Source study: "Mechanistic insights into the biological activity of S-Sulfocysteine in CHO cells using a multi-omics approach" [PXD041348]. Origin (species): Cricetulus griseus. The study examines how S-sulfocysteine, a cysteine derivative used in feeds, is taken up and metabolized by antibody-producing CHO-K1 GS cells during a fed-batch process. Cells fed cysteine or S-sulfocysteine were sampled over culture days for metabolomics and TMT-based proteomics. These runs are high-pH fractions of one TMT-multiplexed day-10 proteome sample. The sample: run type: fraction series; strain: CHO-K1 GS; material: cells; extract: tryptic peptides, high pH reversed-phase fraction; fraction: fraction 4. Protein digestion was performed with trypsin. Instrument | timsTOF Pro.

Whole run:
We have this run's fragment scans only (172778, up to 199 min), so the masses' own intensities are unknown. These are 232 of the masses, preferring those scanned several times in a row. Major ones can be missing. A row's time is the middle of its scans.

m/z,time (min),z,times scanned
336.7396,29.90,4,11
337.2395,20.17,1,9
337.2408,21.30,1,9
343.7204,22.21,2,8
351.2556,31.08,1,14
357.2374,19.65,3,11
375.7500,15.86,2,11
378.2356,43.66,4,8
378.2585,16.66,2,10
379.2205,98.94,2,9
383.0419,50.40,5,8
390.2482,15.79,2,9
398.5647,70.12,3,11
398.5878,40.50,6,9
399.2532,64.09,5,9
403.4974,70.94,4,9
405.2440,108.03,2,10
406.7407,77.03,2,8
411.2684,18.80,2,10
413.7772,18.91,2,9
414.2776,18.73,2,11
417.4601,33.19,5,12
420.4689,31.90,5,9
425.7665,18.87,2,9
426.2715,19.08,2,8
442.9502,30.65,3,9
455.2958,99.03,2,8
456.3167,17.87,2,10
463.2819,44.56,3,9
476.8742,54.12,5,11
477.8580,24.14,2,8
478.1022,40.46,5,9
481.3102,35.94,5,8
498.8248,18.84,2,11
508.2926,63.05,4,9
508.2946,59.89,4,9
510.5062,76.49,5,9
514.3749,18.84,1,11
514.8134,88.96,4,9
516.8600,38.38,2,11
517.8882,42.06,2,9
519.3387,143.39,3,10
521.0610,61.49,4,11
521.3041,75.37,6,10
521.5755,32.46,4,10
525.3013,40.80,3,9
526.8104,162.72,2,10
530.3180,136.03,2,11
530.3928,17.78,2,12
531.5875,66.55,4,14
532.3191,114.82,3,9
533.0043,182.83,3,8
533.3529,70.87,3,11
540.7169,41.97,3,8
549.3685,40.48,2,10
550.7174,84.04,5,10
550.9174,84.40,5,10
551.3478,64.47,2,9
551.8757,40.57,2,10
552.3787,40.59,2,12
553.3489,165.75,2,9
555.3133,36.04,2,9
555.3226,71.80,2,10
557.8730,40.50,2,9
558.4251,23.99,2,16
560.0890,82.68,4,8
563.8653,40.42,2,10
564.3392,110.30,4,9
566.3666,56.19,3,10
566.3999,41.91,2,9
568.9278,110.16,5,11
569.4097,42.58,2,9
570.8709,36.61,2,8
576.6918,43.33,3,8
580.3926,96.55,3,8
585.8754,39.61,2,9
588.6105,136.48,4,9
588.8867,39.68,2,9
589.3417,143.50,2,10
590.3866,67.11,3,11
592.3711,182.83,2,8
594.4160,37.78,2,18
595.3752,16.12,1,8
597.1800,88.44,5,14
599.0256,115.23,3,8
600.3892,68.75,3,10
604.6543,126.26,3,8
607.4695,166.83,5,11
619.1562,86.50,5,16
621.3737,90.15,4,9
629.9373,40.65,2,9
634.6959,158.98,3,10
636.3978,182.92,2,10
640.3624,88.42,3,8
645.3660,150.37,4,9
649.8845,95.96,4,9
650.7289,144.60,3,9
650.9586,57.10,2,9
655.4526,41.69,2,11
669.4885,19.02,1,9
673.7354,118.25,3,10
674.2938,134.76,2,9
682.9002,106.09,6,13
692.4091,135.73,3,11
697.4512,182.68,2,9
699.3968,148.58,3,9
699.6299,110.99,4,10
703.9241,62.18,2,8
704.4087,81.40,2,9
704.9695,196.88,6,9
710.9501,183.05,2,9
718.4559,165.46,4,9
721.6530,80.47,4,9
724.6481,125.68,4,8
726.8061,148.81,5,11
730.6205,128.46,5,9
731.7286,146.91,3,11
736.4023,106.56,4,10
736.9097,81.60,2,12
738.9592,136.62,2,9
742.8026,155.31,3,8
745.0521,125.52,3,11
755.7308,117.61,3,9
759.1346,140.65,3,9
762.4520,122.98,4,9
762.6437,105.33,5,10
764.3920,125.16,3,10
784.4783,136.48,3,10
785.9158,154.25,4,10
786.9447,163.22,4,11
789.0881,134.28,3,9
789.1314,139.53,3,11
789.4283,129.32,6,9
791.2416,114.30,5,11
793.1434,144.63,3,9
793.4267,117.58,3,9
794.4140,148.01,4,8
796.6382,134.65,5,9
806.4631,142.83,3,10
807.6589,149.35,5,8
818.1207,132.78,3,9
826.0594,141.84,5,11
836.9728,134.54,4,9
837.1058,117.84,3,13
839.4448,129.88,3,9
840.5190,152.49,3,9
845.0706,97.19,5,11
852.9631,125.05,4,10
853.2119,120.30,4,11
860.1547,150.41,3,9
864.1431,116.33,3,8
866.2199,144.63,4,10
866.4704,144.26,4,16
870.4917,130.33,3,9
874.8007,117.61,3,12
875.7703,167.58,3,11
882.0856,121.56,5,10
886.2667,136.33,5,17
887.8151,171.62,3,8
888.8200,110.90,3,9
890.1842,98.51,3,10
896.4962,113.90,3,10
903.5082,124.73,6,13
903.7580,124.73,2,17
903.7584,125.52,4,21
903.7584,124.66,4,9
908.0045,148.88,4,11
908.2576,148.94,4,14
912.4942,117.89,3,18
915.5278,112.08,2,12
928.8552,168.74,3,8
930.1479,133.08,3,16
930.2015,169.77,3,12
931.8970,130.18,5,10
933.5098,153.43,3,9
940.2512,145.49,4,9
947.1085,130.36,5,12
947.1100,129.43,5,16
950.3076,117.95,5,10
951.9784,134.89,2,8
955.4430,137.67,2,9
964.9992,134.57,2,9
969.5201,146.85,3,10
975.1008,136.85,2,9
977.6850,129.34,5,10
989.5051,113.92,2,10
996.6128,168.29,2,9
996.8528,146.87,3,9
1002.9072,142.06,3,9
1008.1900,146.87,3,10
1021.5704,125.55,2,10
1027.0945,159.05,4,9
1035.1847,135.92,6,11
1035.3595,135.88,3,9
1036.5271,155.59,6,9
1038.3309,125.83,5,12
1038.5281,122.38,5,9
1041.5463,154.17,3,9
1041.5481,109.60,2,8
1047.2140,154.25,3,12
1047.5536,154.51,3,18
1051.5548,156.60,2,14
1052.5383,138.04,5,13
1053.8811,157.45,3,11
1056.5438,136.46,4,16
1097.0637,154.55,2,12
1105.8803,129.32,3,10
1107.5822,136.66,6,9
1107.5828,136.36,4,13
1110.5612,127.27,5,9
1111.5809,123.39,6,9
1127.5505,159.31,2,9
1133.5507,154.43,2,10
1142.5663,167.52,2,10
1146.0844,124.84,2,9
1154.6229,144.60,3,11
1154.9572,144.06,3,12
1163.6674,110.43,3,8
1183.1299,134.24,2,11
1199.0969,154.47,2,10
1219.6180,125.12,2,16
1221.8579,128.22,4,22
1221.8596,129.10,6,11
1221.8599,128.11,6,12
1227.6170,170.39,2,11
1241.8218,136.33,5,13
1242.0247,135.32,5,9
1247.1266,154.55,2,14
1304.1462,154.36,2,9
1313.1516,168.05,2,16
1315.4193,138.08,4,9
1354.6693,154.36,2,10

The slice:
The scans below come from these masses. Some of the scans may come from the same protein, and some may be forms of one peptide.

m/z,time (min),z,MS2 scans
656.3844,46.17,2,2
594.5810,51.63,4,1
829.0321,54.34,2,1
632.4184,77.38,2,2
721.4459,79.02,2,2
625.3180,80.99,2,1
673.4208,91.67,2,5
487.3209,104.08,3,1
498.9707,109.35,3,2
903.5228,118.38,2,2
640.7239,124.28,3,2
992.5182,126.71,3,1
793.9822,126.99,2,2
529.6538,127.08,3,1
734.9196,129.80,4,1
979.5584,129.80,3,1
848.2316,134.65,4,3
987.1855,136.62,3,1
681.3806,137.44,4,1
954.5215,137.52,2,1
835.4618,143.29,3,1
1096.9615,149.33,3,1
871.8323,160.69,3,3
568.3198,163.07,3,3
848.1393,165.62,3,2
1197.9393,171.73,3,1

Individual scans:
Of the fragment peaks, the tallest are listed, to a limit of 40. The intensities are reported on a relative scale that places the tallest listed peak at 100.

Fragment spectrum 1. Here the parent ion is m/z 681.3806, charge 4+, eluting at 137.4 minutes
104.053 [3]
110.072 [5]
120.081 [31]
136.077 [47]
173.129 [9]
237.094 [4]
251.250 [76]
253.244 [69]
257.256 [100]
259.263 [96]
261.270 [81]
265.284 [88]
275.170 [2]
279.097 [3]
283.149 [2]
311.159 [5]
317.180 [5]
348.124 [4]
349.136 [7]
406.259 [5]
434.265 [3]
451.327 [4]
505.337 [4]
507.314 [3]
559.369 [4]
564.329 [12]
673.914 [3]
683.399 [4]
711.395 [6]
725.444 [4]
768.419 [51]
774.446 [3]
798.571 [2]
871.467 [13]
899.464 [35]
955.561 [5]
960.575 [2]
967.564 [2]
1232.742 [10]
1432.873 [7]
Proposed peptides:
#1 [TMTpro]-TTGFGMIYDSLDYAK[TMTpro]K[TMTpro] (prob. 0.99)
Peak assignments: 104.053 [imm. M]; 120.081 [imm. F]; 136.077 [imm. Y]; 406.259 [b1+]; 451.327 [y1+]; 507.314 [b2+]; 559.369 [y4++]; 564.329 [b3+]; 683.399 [a4+]; 711.395 [b4+]; 768.419 [b5+]; 774.446 [y8++]; 871.467 [a6+]; 899.464 [b6+]; 1232.742 [y5+]; 1432.873 [y7+]

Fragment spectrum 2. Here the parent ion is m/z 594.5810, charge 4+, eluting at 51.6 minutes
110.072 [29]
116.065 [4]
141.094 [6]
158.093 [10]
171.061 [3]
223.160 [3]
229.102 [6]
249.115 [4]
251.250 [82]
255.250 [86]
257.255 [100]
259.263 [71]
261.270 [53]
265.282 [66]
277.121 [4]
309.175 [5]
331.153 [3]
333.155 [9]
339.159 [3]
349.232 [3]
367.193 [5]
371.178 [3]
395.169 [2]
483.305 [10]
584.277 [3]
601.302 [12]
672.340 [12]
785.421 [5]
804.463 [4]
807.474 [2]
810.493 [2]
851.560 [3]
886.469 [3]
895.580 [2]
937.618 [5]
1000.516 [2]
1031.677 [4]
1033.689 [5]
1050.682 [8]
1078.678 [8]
Proposed peptides:
#1 [TMTpro]-K[TMTpro]NNIHC[Carbamidomethyl]NTIAPNAGSR (prob. 0.90)
Peak assignments: 110.072 [imm. H]; 158.093 [y1-NH3+]; 483.305 [b3++]; 584.277 [y6-NH3+]; 601.302 [y6+]; 672.340 [y7+]; 785.421 [y8+]; 851.560 [b2+]; 886.469 [y9+]; 937.618 [a3+]; 1000.516 [y10+]; 1050.682 [a4+]; 1078.678 [b4+]

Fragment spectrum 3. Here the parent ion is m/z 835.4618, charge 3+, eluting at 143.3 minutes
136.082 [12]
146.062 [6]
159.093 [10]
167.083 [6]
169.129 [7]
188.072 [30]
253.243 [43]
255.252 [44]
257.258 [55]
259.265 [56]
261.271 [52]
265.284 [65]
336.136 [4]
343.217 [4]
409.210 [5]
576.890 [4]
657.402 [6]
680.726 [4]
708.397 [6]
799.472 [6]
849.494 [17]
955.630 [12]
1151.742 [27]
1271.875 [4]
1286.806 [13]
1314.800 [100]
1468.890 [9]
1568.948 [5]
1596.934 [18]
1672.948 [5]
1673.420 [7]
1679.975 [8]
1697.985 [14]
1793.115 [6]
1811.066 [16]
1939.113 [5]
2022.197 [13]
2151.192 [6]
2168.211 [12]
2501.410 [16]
Proposed peptides:
#1 [TMTpro]-FAK[TMTpro]PVYPGQTLQTEMW (prob. 0.90)
Peak assignments: 159.093 [imm. W]; 336.136 [y2+]; 849.494 [b10++]; 955.630 [b3+]; 1151.742 [b5+]; 1286.806 [a6+]; 1314.800 [b6+]; 1468.890 [b8+]; 1568.948 [a9+]; 1596.934 [b9+]; 1679.975 [b10-H2O+]; 1697.985 [b10+]; 1811.066 [b11+]; 1939.113 [b12+]; 2151.192 [b14-H2O+]

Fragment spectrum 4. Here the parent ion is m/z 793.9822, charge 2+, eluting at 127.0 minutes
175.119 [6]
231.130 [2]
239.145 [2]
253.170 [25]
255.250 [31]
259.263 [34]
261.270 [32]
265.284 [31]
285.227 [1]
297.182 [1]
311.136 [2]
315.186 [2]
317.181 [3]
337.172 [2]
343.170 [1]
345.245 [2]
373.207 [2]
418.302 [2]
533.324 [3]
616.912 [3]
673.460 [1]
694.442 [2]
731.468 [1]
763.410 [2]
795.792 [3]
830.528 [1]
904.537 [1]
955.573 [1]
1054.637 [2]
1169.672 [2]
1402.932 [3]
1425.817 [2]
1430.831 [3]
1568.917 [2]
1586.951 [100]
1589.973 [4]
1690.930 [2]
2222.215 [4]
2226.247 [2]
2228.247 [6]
Proposed peptides:
#1 [TMTpro]-IDVVVNNAGILR (prob. 0.90)
Peak assignments: 175.119 [y1+]; 418.302 [b1+]; 533.324 [b2+]; 731.468 [b4+]; 830.528 [b5+]; 955.573 [y9+]; 1054.637 [y10+]; 1169.672 [y11+]; 1586.951 [precursor+]

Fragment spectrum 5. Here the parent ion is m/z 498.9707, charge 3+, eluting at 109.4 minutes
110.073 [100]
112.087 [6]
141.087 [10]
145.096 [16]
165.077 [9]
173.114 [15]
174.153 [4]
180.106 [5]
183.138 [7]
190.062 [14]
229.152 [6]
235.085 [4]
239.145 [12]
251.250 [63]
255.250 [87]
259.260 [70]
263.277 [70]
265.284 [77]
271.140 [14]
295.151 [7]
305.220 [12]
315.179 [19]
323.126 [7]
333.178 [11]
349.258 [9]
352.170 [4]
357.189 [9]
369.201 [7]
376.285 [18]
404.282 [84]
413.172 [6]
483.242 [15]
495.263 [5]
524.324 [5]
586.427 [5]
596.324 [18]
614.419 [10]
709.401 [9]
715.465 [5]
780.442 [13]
Proposed peptides:
#1 [TMTpro]-VPLTALLNHGR (prob. 0.99)
Peak assignments: 110.073 [imm. H]; 112.087 [imm. R-NH3]; 352.170 [y3-NH3+]; 369.201 [y3+]; 376.285 [a1+]; 404.282 [b1+]; 483.242 [y4+]; 586.427 [a3+]; 596.324 [y5+]; 614.419 [b3+]; 709.401 [y6+]; 715.465 [b4+]; 780.442 [y7+]

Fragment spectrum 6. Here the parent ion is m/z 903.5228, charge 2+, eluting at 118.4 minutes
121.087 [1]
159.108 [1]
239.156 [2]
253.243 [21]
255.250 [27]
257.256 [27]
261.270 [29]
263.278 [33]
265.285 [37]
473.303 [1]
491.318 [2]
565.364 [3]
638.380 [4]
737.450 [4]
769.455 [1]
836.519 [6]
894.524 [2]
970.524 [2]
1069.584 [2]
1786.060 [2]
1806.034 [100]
Proposed peptides:
#1 [TMTpro]-SVFVVGSGGFGGK[TMTpro] (prob. 0.90)
Peak assignments: 473.303 [b2-H2O+]; 491.318 [b2+]; 565.364 [y3+]; 638.380 [b3+]; 737.450 [b4+]; 769.455 [y5+]; 836.519 [b5+]; 894.524 [precursor-H2O++]; 970.524 [y8+]; 1069.584 [y9+]; 1806.034 [precursor+]

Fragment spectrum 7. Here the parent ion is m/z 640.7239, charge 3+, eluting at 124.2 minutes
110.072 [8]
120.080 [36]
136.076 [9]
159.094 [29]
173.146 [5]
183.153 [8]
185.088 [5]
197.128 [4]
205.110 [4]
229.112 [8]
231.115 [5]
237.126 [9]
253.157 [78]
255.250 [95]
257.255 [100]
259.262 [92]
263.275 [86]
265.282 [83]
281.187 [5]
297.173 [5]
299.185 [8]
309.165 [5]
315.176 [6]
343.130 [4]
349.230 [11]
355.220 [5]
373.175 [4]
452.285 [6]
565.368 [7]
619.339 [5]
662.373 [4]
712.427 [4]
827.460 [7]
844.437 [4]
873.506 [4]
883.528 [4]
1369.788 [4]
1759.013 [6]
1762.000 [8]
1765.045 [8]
Proposed peptides:
#1 [TMTpro]-WQELEK[TMTpro]LPLR (prob. 0.60)
Peak assignments: 159.094 [imm. W]; 844.437 [b4-NH3+]

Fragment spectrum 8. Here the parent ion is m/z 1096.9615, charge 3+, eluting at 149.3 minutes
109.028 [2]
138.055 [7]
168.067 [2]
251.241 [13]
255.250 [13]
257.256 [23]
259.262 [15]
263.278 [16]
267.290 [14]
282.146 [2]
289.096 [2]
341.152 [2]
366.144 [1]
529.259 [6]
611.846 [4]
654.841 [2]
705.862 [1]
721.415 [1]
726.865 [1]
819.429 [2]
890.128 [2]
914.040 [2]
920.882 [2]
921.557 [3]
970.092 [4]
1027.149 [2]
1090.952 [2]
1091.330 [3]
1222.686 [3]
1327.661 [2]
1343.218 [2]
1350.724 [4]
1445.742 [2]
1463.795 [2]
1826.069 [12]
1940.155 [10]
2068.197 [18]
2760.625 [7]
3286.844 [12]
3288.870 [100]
Proposed peptides:
#1 [TMTpro]-GADK[TMTpro]VNTFSALLLEPYK[TMTpro]PPSTQ (prob. 0.60)
Peak assignments: 529.259 [y5+]; 721.415 [b8++]; 970.092 [b13++]; 1090.952 [precursor-H2O+++]; 1350.724 [y9+]; 1463.795 [y10+]; 1826.069 [b12+]; 2068.197 [b14+]; 2760.625 [b17+]; 3288.870 [precursor+]

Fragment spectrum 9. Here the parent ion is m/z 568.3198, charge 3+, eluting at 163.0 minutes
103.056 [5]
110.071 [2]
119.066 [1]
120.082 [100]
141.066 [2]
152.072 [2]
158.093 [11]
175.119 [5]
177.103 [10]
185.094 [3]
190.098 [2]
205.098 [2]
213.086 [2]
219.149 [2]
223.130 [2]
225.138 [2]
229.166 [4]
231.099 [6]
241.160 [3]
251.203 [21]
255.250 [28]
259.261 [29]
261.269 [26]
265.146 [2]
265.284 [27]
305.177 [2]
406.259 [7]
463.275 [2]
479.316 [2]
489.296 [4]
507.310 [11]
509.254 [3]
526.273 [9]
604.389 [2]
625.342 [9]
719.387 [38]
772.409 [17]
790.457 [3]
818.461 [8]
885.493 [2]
Proposed peptides:
#1 [TMTpro]-TTPDVIFVFGFR (prob. 0.99)
Peak assignments: 120.082 [imm. F]; 158.093 [y1-NH3+]; 175.119 [y1+]; 177.103 [FG-CO internal]; 205.098 [FG internal]; 213.086 [PD internal]; 406.259 [b1+]; 479.316 [a2+]; 489.296 [b2-H2O+]; 507.310 [b2+]; 509.254 [y4-NH3+]; 526.273 [y4+]; 625.342 [y5+]; 719.387 [b4+]; 772.409 [y6+]; 790.457 [a5+]; 818.461 [b5+]; 885.493 [y7+]

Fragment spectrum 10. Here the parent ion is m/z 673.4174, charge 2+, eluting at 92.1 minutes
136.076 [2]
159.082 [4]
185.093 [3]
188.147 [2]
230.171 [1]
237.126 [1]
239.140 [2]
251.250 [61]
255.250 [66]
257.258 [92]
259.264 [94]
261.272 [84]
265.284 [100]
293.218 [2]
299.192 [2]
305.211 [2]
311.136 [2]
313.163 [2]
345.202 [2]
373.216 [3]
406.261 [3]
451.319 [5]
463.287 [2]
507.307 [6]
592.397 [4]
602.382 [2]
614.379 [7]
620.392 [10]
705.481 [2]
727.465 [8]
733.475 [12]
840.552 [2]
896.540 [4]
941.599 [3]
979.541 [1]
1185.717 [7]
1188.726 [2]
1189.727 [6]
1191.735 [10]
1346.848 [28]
Proposed peptides:
#1 [TMTpro]-GTVVAYK[TMTpro] (prob. 0.85)
Peak assignments: 136.076 [imm. Y]; 451.319 [y1+]; 463.287 [b2+]; 614.379 [y2+]

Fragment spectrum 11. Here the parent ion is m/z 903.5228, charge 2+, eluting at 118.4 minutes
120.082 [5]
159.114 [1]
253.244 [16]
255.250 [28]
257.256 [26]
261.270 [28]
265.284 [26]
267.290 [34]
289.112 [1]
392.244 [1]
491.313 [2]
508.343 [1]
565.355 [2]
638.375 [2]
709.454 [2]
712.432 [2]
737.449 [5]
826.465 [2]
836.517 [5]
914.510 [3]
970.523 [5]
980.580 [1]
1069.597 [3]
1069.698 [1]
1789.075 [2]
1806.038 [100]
The same precursor as scan 6 and at about the same time. The peaks in common include that scan's b2+, b3+, b4+, b5+, y3+, y8+ and y9+.
Proposed peptides:
#1 [TMTpro]-SVFVVGSGGFGGK[TMTpro] (prob. 0.90)
Peak assignments: 120.082 [imm. F]; 392.244 [b1+]; 491.313 [b2+]; 508.343 [y2+]; 565.355 [y3+]; 638.375 [b3+]; 709.454 [a4+]; 712.432 [y4+]; 737.449 [b4+]; 826.465 [y6+]; 836.517 [b5+]; 970.523 [y8+]; 980.580 [b7+]; 1069.597 [y9+]; 1806.038 [precursor+]

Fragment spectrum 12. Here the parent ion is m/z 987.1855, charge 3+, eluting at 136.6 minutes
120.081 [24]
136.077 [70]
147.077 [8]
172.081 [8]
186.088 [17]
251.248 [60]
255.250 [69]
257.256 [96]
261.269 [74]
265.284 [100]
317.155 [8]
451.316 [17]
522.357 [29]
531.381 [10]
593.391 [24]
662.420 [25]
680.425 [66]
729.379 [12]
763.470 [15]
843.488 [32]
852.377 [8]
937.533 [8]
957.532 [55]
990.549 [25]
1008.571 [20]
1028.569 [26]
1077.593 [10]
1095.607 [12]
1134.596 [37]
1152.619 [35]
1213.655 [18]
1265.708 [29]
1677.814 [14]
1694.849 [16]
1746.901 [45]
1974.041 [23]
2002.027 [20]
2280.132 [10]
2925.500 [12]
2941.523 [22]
Proposed peptides:
#1 [TMTpro]-ILMTSSASGIYGNFGQANYSAAK[TMTpro] (prob. 0.99)
Peak assignments: 120.081 [imm. F]; 136.077 [imm. Y]; 186.088 [GQ internal]; 451.316 [y1+]; 522.357 [y2+]; 531.381 [b2+]; 593.391 [y3+]; 662.420 [b3+]; 680.425 [y4+]; 763.470 [b4+]; 843.488 [y5+]; 937.533 [b6+]; 957.532 [y6+]; 1008.571 [b7+]; 1028.569 [y7+]; 1077.593 [b8-H2O+]; 1095.607 [b8+]; 1152.619 [b9+]; 1213.655 [y9+]; 1265.708 [b10+]; 1677.814 [y13-NH3+]; 1694.849 [y13+]; 1746.901 [b14+]; 2280.132 [b19+]

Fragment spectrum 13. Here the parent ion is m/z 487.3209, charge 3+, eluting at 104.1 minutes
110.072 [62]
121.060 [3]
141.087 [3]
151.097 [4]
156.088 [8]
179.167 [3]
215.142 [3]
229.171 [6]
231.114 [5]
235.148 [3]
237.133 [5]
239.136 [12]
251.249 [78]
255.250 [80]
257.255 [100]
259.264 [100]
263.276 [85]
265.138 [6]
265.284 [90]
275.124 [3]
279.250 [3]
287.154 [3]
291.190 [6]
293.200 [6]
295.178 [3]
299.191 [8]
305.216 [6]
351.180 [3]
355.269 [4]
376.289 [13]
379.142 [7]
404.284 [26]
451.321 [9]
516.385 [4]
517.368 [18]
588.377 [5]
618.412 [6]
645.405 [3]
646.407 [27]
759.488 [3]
Proposed peptides:
#1 [TMTpro]-VIEILHK[TMTpro] (prob. 0.98)
Peak assignments: 110.072 [imm. H]; 305.216 [whole tag]; 376.289 [a1+]; 404.284 [b1+]; 451.321 [y1+]; 517.368 [b2+]; 588.377 [y2+]; 618.412 [a3+]; 646.407 [b3+]; 759.488 [b4+]

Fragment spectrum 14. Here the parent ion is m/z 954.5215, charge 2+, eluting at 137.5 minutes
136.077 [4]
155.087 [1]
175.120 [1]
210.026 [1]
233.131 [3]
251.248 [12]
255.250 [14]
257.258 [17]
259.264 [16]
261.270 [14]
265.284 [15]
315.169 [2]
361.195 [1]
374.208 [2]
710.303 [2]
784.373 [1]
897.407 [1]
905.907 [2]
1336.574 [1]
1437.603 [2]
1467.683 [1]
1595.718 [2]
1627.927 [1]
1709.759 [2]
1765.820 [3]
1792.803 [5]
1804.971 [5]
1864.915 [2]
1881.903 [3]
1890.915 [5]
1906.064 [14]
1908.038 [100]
Proposed peptides:
#1 [TMTpro]-MGVLGLC[Carbamidomethyl]NTLAIEGR (prob. 0.60)
Peak assignments: 175.120 [y1+]; 1908.038 [precursor+]

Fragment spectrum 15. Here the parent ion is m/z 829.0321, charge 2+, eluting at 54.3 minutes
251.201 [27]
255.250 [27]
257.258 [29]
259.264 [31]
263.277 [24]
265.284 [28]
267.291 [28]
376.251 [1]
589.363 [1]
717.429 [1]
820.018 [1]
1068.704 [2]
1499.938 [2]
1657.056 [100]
Proposed peptides:
#1 [TMTpro]-ANVGAGK[TMTpro]K[TMTpro] (prob. 0.90)
Peak assignments: 376.251 [b1+]; 589.363 [b3+]; 717.429 [b5+]; 820.018 [precursor-H2O++]; 1068.704 [y5+]; 1657.056 [precursor+]

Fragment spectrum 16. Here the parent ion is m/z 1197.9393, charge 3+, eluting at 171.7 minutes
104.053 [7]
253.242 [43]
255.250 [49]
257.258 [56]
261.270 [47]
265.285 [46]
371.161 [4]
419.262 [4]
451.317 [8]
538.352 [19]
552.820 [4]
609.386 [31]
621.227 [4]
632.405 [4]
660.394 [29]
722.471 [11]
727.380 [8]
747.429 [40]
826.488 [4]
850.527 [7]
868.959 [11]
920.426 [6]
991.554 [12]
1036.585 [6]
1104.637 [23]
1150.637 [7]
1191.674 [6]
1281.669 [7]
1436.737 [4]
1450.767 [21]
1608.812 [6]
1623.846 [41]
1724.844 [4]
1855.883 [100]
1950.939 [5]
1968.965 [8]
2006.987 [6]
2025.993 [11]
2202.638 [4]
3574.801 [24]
Proposed peptides:
#1 [TMTpro]-NQISPFISQMC[Carbamidomethyl]NMLGLGDMNADQLASK[TMTpro] (prob. 0.99)
Peak assignments: 104.053 [imm. M]; 419.262 [b1+]; 451.317 [y1+]; 538.352 [y2+]; 609.386 [y3+]; 632.405 [a3+]; 660.394 [b3+]; 722.471 [y4+]; 727.380 [y11++]; 747.429 [b4+]; 826.488 [b5-H2O+]; 850.527 [y5+]; 868.959 [y14++]; 991.554 [b6+]; 1036.585 [y7+]; 1104.637 [b7+]; 1150.637 [y8+]; 1191.674 [b8+]; 1281.669 [y9+]; 1450.767 [b10+]; 1623.846 [y13+]; 1724.844 [b12+]; 1855.883 [b13+]; 1950.939 [b14-H2O+]; 1968.965 [b14+]; 2025.993 [b15+]

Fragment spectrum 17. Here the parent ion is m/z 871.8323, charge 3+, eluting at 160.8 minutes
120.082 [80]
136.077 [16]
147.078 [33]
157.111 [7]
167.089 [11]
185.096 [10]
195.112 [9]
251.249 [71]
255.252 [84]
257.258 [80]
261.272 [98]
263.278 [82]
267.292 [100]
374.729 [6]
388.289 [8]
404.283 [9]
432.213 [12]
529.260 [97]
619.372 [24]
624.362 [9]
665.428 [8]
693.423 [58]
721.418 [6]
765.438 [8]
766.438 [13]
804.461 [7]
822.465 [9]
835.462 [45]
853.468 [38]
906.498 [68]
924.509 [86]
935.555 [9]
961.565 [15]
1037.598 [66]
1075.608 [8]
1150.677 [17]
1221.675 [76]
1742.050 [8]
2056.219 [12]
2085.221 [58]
Proposed peptides:
#1 [TMTpro]-VNTFSALLLEPYK[TMTpro]PPSTQ (prob. 0.99)
Peak assignments: 120.082 [imm. F]; 136.077 [imm. Y]; 147.078 [y1+]; 195.112 [PP internal]; 404.283 [b1+]; 432.213 [y4+]; 529.260 [y5+]; 619.372 [b3+]; 693.423 [PYK[TMTpro] internal]; 766.438 [b4+]; 822.465 [EPYK[TMTpro] internal]; 835.462 [b5-H2O+]; 853.468 [b5+]; 906.498 [b6-H2O+]; 924.509 [b6+]; 961.565 [y6+]; 1037.598 [b7+]; 1150.677 [b8+]; 1221.675 [y8+]; 2085.221 [b13+]

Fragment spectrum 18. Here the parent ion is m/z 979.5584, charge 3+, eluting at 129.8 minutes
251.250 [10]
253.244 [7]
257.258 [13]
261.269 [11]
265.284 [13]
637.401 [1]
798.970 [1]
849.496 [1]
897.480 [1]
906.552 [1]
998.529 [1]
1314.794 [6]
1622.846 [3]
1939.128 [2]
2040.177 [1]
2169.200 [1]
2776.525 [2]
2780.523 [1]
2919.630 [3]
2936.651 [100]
Against scan 3, the neutral mass is about 432.29 Da heavier. Recurring here: scan 3's b6+, b10++ and b12+.
Proposed peptides:
#1 [TMTpro]-FAK[TMTpro]PVYPGQTLQTEMWK[TMTpro] (prob. 0.90)
Peak assignments: 637.401 [y2+]; 798.970 [b9++]; 849.496 [b10++]; 897.480 [y4+]; 998.529 [y5+]; 1314.794 [b6+]; 1622.846 [y11+]; 1939.128 [b12+]; 2040.177 [b13+]; 2169.200 [b14+]; 2936.651 [precursor+]

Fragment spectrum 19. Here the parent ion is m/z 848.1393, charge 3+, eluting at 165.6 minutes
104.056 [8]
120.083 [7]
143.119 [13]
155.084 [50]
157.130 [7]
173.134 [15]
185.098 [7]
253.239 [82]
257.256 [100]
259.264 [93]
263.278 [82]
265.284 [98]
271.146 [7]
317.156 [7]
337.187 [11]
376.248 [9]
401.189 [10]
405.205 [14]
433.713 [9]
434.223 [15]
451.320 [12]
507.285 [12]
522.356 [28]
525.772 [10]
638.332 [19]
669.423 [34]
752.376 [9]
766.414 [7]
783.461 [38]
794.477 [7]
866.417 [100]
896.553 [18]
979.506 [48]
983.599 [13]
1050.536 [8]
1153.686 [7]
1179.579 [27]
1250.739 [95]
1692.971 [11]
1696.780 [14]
Proposed peptides:
#1 [TMTpro]-AMMNGGLAEIPGLSINFAK[TMTpro] (prob. 0.99)
Peak assignments: 120.083 [imm. F]; 376.248 [b1+]; 451.320 [y1+]; 507.285 [b2+]; 522.356 [y2+]; 638.332 [b3+]; 669.423 [y3+]; 752.376 [b4+]; 783.461 [y4+]; 866.417 [b6+]; 896.553 [y5+]; 979.506 [b7+]; 1050.536 [b8+]; 1153.686 [y8+]; 1179.579 [b9+]; 1250.739 [y9+]

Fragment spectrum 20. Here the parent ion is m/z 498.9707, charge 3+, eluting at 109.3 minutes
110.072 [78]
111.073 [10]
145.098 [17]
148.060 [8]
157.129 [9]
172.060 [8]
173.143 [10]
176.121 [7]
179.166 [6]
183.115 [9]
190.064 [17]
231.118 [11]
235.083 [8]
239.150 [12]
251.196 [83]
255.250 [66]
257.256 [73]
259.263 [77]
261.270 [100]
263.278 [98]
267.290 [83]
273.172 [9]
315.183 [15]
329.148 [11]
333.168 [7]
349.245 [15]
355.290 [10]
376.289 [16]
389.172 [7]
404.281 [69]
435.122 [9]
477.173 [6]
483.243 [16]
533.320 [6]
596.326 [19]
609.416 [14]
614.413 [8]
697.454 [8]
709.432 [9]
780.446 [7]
The same precursor as scan 5 and at about the same time. The peaks in common include scan 5's b1+, b3+, y4+, y5+ and y7+.
Proposed peptides:
#1 [TMTpro]-VPLTALLNHGR (prob. 0.98)
Peak assignments: 110.072 [imm. H]; 376.289 [a1+]; 404.281 [b1+]; 483.243 [y4+]; 596.326 [y5+]; 614.413 [b3+]; 697.454 [b4-H2O+]; 780.446 [y7+]

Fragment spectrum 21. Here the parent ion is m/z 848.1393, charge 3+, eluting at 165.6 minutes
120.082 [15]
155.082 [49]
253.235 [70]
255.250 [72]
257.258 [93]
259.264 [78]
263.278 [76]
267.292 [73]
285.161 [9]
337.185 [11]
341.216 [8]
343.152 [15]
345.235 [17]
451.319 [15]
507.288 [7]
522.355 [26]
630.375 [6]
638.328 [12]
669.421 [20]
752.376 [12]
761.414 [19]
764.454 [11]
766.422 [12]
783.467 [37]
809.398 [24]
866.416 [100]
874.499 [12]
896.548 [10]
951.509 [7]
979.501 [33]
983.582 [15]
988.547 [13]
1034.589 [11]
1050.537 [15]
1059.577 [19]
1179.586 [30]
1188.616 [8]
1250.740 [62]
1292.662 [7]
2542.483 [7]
The same precursor as scan 19 and at about the same time. The peaks in common include that scan's b8+, b9+, y1+, y2+, y3+, y4+, y5+ and y9+.
Proposed peptides:
#1 [TMTpro]-AMMNGGLAEIPGLSINFAK[TMTpro] (prob. 0.99)
Peak assignments: 120.082 [imm. F]; 451.319 [y1+]; 507.288 [b2+]; 522.355 [y2+]; 638.328 [b3+]; 669.421 [y3+]; 752.376 [b4+]; 783.467 [y4+]; 809.398 [b5+]; 866.416 [b6+]; 896.548 [y5+]; 951.509 [a7+]; 979.501 [b7+]; 983.582 [y6+]; 1050.537 [b8+]; 1179.586 [b9+]; 1250.740 [y9+]; 1292.662 [b10+]

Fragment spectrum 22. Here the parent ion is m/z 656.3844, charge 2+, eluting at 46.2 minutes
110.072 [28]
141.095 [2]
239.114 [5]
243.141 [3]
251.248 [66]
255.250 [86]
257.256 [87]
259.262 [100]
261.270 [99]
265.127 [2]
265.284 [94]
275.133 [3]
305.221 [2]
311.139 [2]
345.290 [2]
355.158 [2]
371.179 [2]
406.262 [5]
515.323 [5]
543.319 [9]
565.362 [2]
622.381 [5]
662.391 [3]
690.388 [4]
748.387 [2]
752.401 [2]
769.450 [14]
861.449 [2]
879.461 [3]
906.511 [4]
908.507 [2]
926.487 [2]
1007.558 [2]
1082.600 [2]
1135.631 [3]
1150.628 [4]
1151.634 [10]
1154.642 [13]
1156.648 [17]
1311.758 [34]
Proposed peptides:
#1 [TMTpro]-THFGGGK[TMTpro] (prob. 0.90)
Peak assignments: 110.072 [imm. H]; 406.262 [b1+]; 515.323 [a2+]; 543.319 [b2+]; 565.362 [y3+]; 622.381 [y4+]; 662.391 [a3+]; 690.388 [b3+]; 769.450 [y5+]; 861.449 [b6+]; 906.511 [y6+]; 1311.758 [precursor+]

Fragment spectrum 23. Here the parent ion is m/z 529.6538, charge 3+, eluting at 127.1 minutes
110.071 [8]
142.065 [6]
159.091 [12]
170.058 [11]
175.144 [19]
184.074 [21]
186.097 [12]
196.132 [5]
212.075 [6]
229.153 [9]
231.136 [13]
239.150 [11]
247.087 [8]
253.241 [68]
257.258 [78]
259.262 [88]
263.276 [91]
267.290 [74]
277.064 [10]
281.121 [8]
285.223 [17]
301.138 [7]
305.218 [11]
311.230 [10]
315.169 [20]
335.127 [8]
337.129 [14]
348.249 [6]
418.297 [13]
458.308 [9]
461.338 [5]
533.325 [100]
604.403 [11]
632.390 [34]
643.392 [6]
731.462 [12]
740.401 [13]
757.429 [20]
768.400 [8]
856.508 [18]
Same neutral mass as scan 4, in a different charge state and at about the same time. Recurring here: that scan's b1+, b2+ and b4+.
Proposed peptides:
#1 [TMTpro]-IDVVVNNAGILR (prob. 0.99)
Peak assignments: 418.297 [b1+]; 458.308 [y4+]; 533.325 [b2+]; 604.403 [a3+]; 632.390 [b3+]; 643.392 [y6+]; 731.462 [b4+]; 740.401 [y7-NH3+]; 757.429 [y7+]; 856.508 [y8+]

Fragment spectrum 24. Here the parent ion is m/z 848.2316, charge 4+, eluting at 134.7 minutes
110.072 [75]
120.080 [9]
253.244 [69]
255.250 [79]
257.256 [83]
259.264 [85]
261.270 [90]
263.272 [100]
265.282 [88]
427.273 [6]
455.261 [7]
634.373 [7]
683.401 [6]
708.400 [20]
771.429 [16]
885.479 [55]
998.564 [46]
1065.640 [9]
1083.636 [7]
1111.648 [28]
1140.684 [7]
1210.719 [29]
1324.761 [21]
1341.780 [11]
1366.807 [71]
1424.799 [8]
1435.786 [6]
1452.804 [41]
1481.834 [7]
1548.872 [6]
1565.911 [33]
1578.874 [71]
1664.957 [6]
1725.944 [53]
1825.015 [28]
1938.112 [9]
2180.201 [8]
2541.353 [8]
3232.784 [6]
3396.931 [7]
Proposed peptides:
#1 [TMTpro]-IDTHNIIVNQLVFPDPEK[TMTpro]PC[Carbamidomethyl]K[TMTpro] (prob. 0.99)
Peak assignments: 110.072 [imm. H]; 120.080 [imm. F]; 455.261 [IVNQ internal]; 634.373 [b3+]; 708.400 [y3+]; 771.429 [b4+]; 885.479 [b5+]; 998.564 [b6+]; 1111.648 [b7+]; 1140.684 [y4+]; 1210.719 [b8+]; 1324.761 [b9+]; 1341.780 [b18++]; 1366.807 [y6+]; 1435.786 [b10-NH3+]; 1452.804 [b10+]; 1481.834 [y7+]; 1548.872 [b11-NH3+]; 1565.911 [b11+]; 1578.874 [y8+]; 1664.957 [b12+]; 1725.944 [y9+]; 1825.015 [y10+]; 1938.112 [y11+]; 2180.201 [y13+]

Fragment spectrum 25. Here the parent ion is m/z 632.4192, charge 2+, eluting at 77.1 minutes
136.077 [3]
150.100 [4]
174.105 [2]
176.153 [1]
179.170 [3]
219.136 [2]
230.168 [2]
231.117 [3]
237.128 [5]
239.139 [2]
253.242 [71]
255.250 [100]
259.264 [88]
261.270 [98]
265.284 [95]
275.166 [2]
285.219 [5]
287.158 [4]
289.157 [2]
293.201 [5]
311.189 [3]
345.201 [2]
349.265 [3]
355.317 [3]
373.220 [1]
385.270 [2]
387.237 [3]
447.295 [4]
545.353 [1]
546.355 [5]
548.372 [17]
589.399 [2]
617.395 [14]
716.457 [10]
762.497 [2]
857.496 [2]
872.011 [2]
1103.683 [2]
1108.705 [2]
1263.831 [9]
Proposed peptides:
#1 [TMTpro]-AAVAVPK[TMTpro] (prob. 0.90)
Peak assignments: 447.295 [b2+]; 546.355 [b3+]; 548.372 [y2+]; 589.399 [a4+]; 617.395 [b4+]; 716.457 [b5+]; 1263.831 [precursor+]

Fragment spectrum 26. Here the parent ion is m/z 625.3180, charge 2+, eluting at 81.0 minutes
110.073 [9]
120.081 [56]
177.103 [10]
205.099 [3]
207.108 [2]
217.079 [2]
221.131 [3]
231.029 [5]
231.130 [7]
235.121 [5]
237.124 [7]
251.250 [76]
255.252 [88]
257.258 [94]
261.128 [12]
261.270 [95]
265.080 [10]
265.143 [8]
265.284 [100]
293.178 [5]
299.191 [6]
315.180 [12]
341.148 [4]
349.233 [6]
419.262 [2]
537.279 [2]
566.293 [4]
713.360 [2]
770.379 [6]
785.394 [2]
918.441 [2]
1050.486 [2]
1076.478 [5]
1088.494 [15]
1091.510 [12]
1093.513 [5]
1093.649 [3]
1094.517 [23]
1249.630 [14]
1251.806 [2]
Proposed peptides:
#1 [TMTpro]-C[Carbamidomethyl]TFGFSAR (prob. 0.65)
Peak assignments: 120.081 [imm. F]; 315.180 [y3-H2O+]; 537.279 [y5+]; 566.293 [b2+]; 713.360 [b3+]; 770.379 [b4+]; 785.394 [y7+]; 1249.630 [precursor+]

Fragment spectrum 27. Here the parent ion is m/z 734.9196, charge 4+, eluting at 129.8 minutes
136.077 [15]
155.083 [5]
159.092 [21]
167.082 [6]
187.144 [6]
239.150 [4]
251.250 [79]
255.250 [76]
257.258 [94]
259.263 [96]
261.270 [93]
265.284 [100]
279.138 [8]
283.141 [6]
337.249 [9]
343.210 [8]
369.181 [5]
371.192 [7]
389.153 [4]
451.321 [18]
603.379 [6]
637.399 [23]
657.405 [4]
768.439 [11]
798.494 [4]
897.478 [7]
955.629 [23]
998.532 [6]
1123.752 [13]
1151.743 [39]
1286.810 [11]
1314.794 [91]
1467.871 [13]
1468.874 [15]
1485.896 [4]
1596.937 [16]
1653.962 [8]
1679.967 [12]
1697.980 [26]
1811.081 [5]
Same neutral mass as scan 18, in a different charge state and at about the same time. Recurring here: that scan's b6+, y2+, y4+ and y5+.
Proposed peptides:
#1 [TMTpro]-FAK[TMTpro]PVYPGQTLQTEMWK[TMTpro] (prob. 0.99)
Peak assignments: 136.077 [imm. Y]; 159.092 [imm. W]; 283.141 [PGQ internal]; 451.321 [y1+]; 637.399 [y2+]; 768.439 [y3+]; 897.478 [y4+]; 955.629 [b3+]; 998.532 [y5+]; 1123.752 [a5+]; 1151.743 [b5+]; 1286.810 [a6+]; 1314.794 [b6+]; 1468.874 [b8+]; 1596.937 [b9+]; 1679.967 [b10-H2O+]; 1697.980 [b10+]; 1811.081 [b11+]

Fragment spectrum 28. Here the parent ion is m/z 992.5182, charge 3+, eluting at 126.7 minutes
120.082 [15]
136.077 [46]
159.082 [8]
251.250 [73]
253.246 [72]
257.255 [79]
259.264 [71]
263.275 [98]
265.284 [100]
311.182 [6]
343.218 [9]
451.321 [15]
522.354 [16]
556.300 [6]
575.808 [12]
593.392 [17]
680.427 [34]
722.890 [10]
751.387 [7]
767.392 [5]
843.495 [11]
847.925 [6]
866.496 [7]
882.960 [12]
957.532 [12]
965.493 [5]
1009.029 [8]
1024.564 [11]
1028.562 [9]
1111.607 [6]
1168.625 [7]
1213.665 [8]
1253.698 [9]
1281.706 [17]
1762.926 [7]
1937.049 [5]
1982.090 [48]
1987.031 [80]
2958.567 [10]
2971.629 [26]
Compared with scan 12, this peptide measures about 16.00 Da heavier. Recurring here: scan 12's y1+, y2+, y3+, y4+, y5+, y6+, y7+ and y9+. Moved by the same mass: scan 12's b7+ to 1024.564, b8+ to 1111.607, b9+ to 1168.625, b10+ to 1281.706, b14+ to 1762.926.
Proposed peptides:
#1 [TMTpro]-ILM[Oxidation]TSSASGIYGNFGQANYSAAK[TMTpro] (prob. 0.99)
Peak assignments: 120.082 [imm. F]; 136.077 [imm. Y]; 451.321 [y1+]; 522.354 [y2+]; 593.392 [y3+]; 680.427 [y4+]; 843.495 [y5+]; 847.925 [y13++]; 866.496 [b5+]; 957.532 [y6+]; 1024.564 [b7+]; 1028.562 [y7+]; 1111.607 [b8+]; 1168.625 [b9+]; 1213.665 [y9+]; 1281.706 [b10+]; 1762.926 [b14+]

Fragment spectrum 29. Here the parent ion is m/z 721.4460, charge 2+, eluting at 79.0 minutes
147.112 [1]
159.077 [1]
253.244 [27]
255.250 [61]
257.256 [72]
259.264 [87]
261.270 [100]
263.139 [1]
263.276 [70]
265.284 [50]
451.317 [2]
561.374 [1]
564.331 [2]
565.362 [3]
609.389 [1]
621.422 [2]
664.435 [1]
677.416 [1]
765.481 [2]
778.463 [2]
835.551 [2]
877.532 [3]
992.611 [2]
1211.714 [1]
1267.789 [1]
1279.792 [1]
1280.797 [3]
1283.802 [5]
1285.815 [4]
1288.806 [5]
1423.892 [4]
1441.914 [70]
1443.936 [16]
Proposed peptides:
#1 [TMTpro]-TSALTVGGK[TMTpro] (prob. 0.90)
Peak assignments: 451.317 [y1+]; 564.331 [b3+]; 565.362 [y3+]; 664.435 [y4+]; 677.416 [b4+]; 765.481 [y5+]; 778.463 [b5+]; 877.532 [b6+]

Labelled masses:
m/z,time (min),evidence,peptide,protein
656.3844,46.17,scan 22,[TMTpro]-THFGGGK[TMTpro],40S ribosomal protein S24 (A0A061IJN5)
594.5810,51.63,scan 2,[TMTpro]-K[TMTpro]NNIHC[Carbamidomethyl]NTIAPNAGSR,Peroxisomal multifunctional enzyme type 2 (A0A061IM51)
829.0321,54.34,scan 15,[TMTpro]-ANVGAGK[TMTpro]K[TMTpro],40S ribosomal protein S24 (A0A061IJN5)
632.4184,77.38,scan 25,[TMTpro]-AAVAVPK[TMTpro],Peroxisomal multifunctional enzyme type 2 (A0A061IM51)
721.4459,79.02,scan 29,[TMTpro]-TSALTVGGK[TMTpro],Copine-4 (G3GZH8)
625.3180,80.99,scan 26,[TMTpro]-C[Carbamidomethyl]TFGFSAR (uncertain),"Peroxisomal multifunctional enzyme type 2 (A0A061IM51), if the peptide is right"
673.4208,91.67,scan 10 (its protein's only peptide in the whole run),[TMTpro]-GTVVAYK[TMTpro],Gasdermin-C (A0A8C2LHV1) (rests on one peptide)
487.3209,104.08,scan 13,[TMTpro]-VIEILHK[TMTpro],Peroxisomal multifunctional enzyme type 2 (A0A061IM51)
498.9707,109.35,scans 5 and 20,[TMTpro]-VPLTALLNHGR,Triobp
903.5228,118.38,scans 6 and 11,[TMTpro]-SVFVVGSGGFGGK[TMTpro],Peroxisomal multifunctional enzyme type 2 (A0A061IM51)
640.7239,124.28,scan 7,[TMTpro]-WQELEK[TMTpro]LPLR (uncertain),"Triobp, if the peptide is right"
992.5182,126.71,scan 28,[TMTpro]-ILM[Oxidation]TSSASGIYGNFGQANYSAAK[TMTpro],Peroxisomal multifunctional enzyme type 2 (A0A061IM51)
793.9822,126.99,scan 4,[TMTpro]-IDVVVNNAGILR,Peroxisomal multifunctional enzyme type 2 (A0A061IM51)
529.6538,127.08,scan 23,[TMTpro]-IDVVVNNAGILR,Peroxisomal multifunctional enzyme type 2 (A0A061IM51)
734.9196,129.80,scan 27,[TMTpro]-FAK[TMTpro]PVYPGQTLQTEMWK[TMTpro],Peroxisomal multifunctional enzyme type 2 (A0A061IM51)
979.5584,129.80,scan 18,[TMTpro]-FAK[TMTpro]PVYPGQTLQTEMWK[TMTpro],Peroxisomal multifunctional enzyme type 2 (A0A061IM51)
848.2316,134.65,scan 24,[TMTpro]-IDTHNIIVNQLVFPDPEK[TMTpro]PC[Carbamidomethyl]K[TMTpro],Get3
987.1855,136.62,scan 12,[TMTpro]-ILMTSSASGIYGNFGQANYSAAK[TMTpro],Peroxisomal multifunctional enzyme type 2 (A0A061IM51)
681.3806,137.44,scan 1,[TMTpro]-TTGFGMIYDSLDYAK[TMTpro]K[TMTpro],40S ribosomal protein S24 (A0A061IJN5)
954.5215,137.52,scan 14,[TMTpro]-MGVLGLC[Carbamidomethyl]NTLAIEGR (uncertain),"Peroxisomal multifunctional enzyme type 2 (A0A061IM51), if the peptide is right"
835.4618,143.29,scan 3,[TMTpro]-FAK[TMTpro]PVYPGQTLQTEMW,Peroxisomal multifunctional enzyme type 2 (A0A061IM51)
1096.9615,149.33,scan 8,[TMTpro]-GADK[TMTpro]VNTFSALLLEPYK[TMTpro]PPSTQ (uncertain),"Get3, if the peptide is right"
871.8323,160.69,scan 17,[TMTpro]-VNTFSALLLEPYK[TMTpro]PPSTQ,Get3
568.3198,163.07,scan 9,[TMTpro]-TTPDVIFVFGFR,40S ribosomal protein S24 (A0A061IJN5)
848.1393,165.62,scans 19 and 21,[TMTpro]-AMMNGGLAEIPGLSINFAK[TMTpro],Peroxisomal multifunctional enzyme type 2 (A0A061IM51)
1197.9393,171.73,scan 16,[TMTpro]-NQISPFISQMC[Carbamidomethyl]NMLGLGDMNADQLASK[TMTpro],Get3

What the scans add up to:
- Scans 1, 9, 15 and 22: 4 peptides of 40S ribosomal protein S24 (H671_1g3734, A0A061IJN5). These scans cover residues 168-202 and 241-248 of its 251 residues.
- Scans 2, 3, 4, 6, 11, 12, 13, 18, 19, 21, 23, 25, 27 and 28: 9 peptides of Peroxisomal multifunctional enzyme type 2 (H671_2g5588, A0A061IM51). These scans cover residues 93-104, 146-168, 184-199, 295-301, 384-402, 459-471, 479-485 and 602-618 of its 775 residues. Scans 14 and 26 may belong here too.
- Scans 16, 17 and 24: 3 peptides of ATPase Asna1 (Get3, G3HCW3). These scans cover residues 195-221, 270-290 and 331-348 of its 348 residues. Scan 8 may belong here too.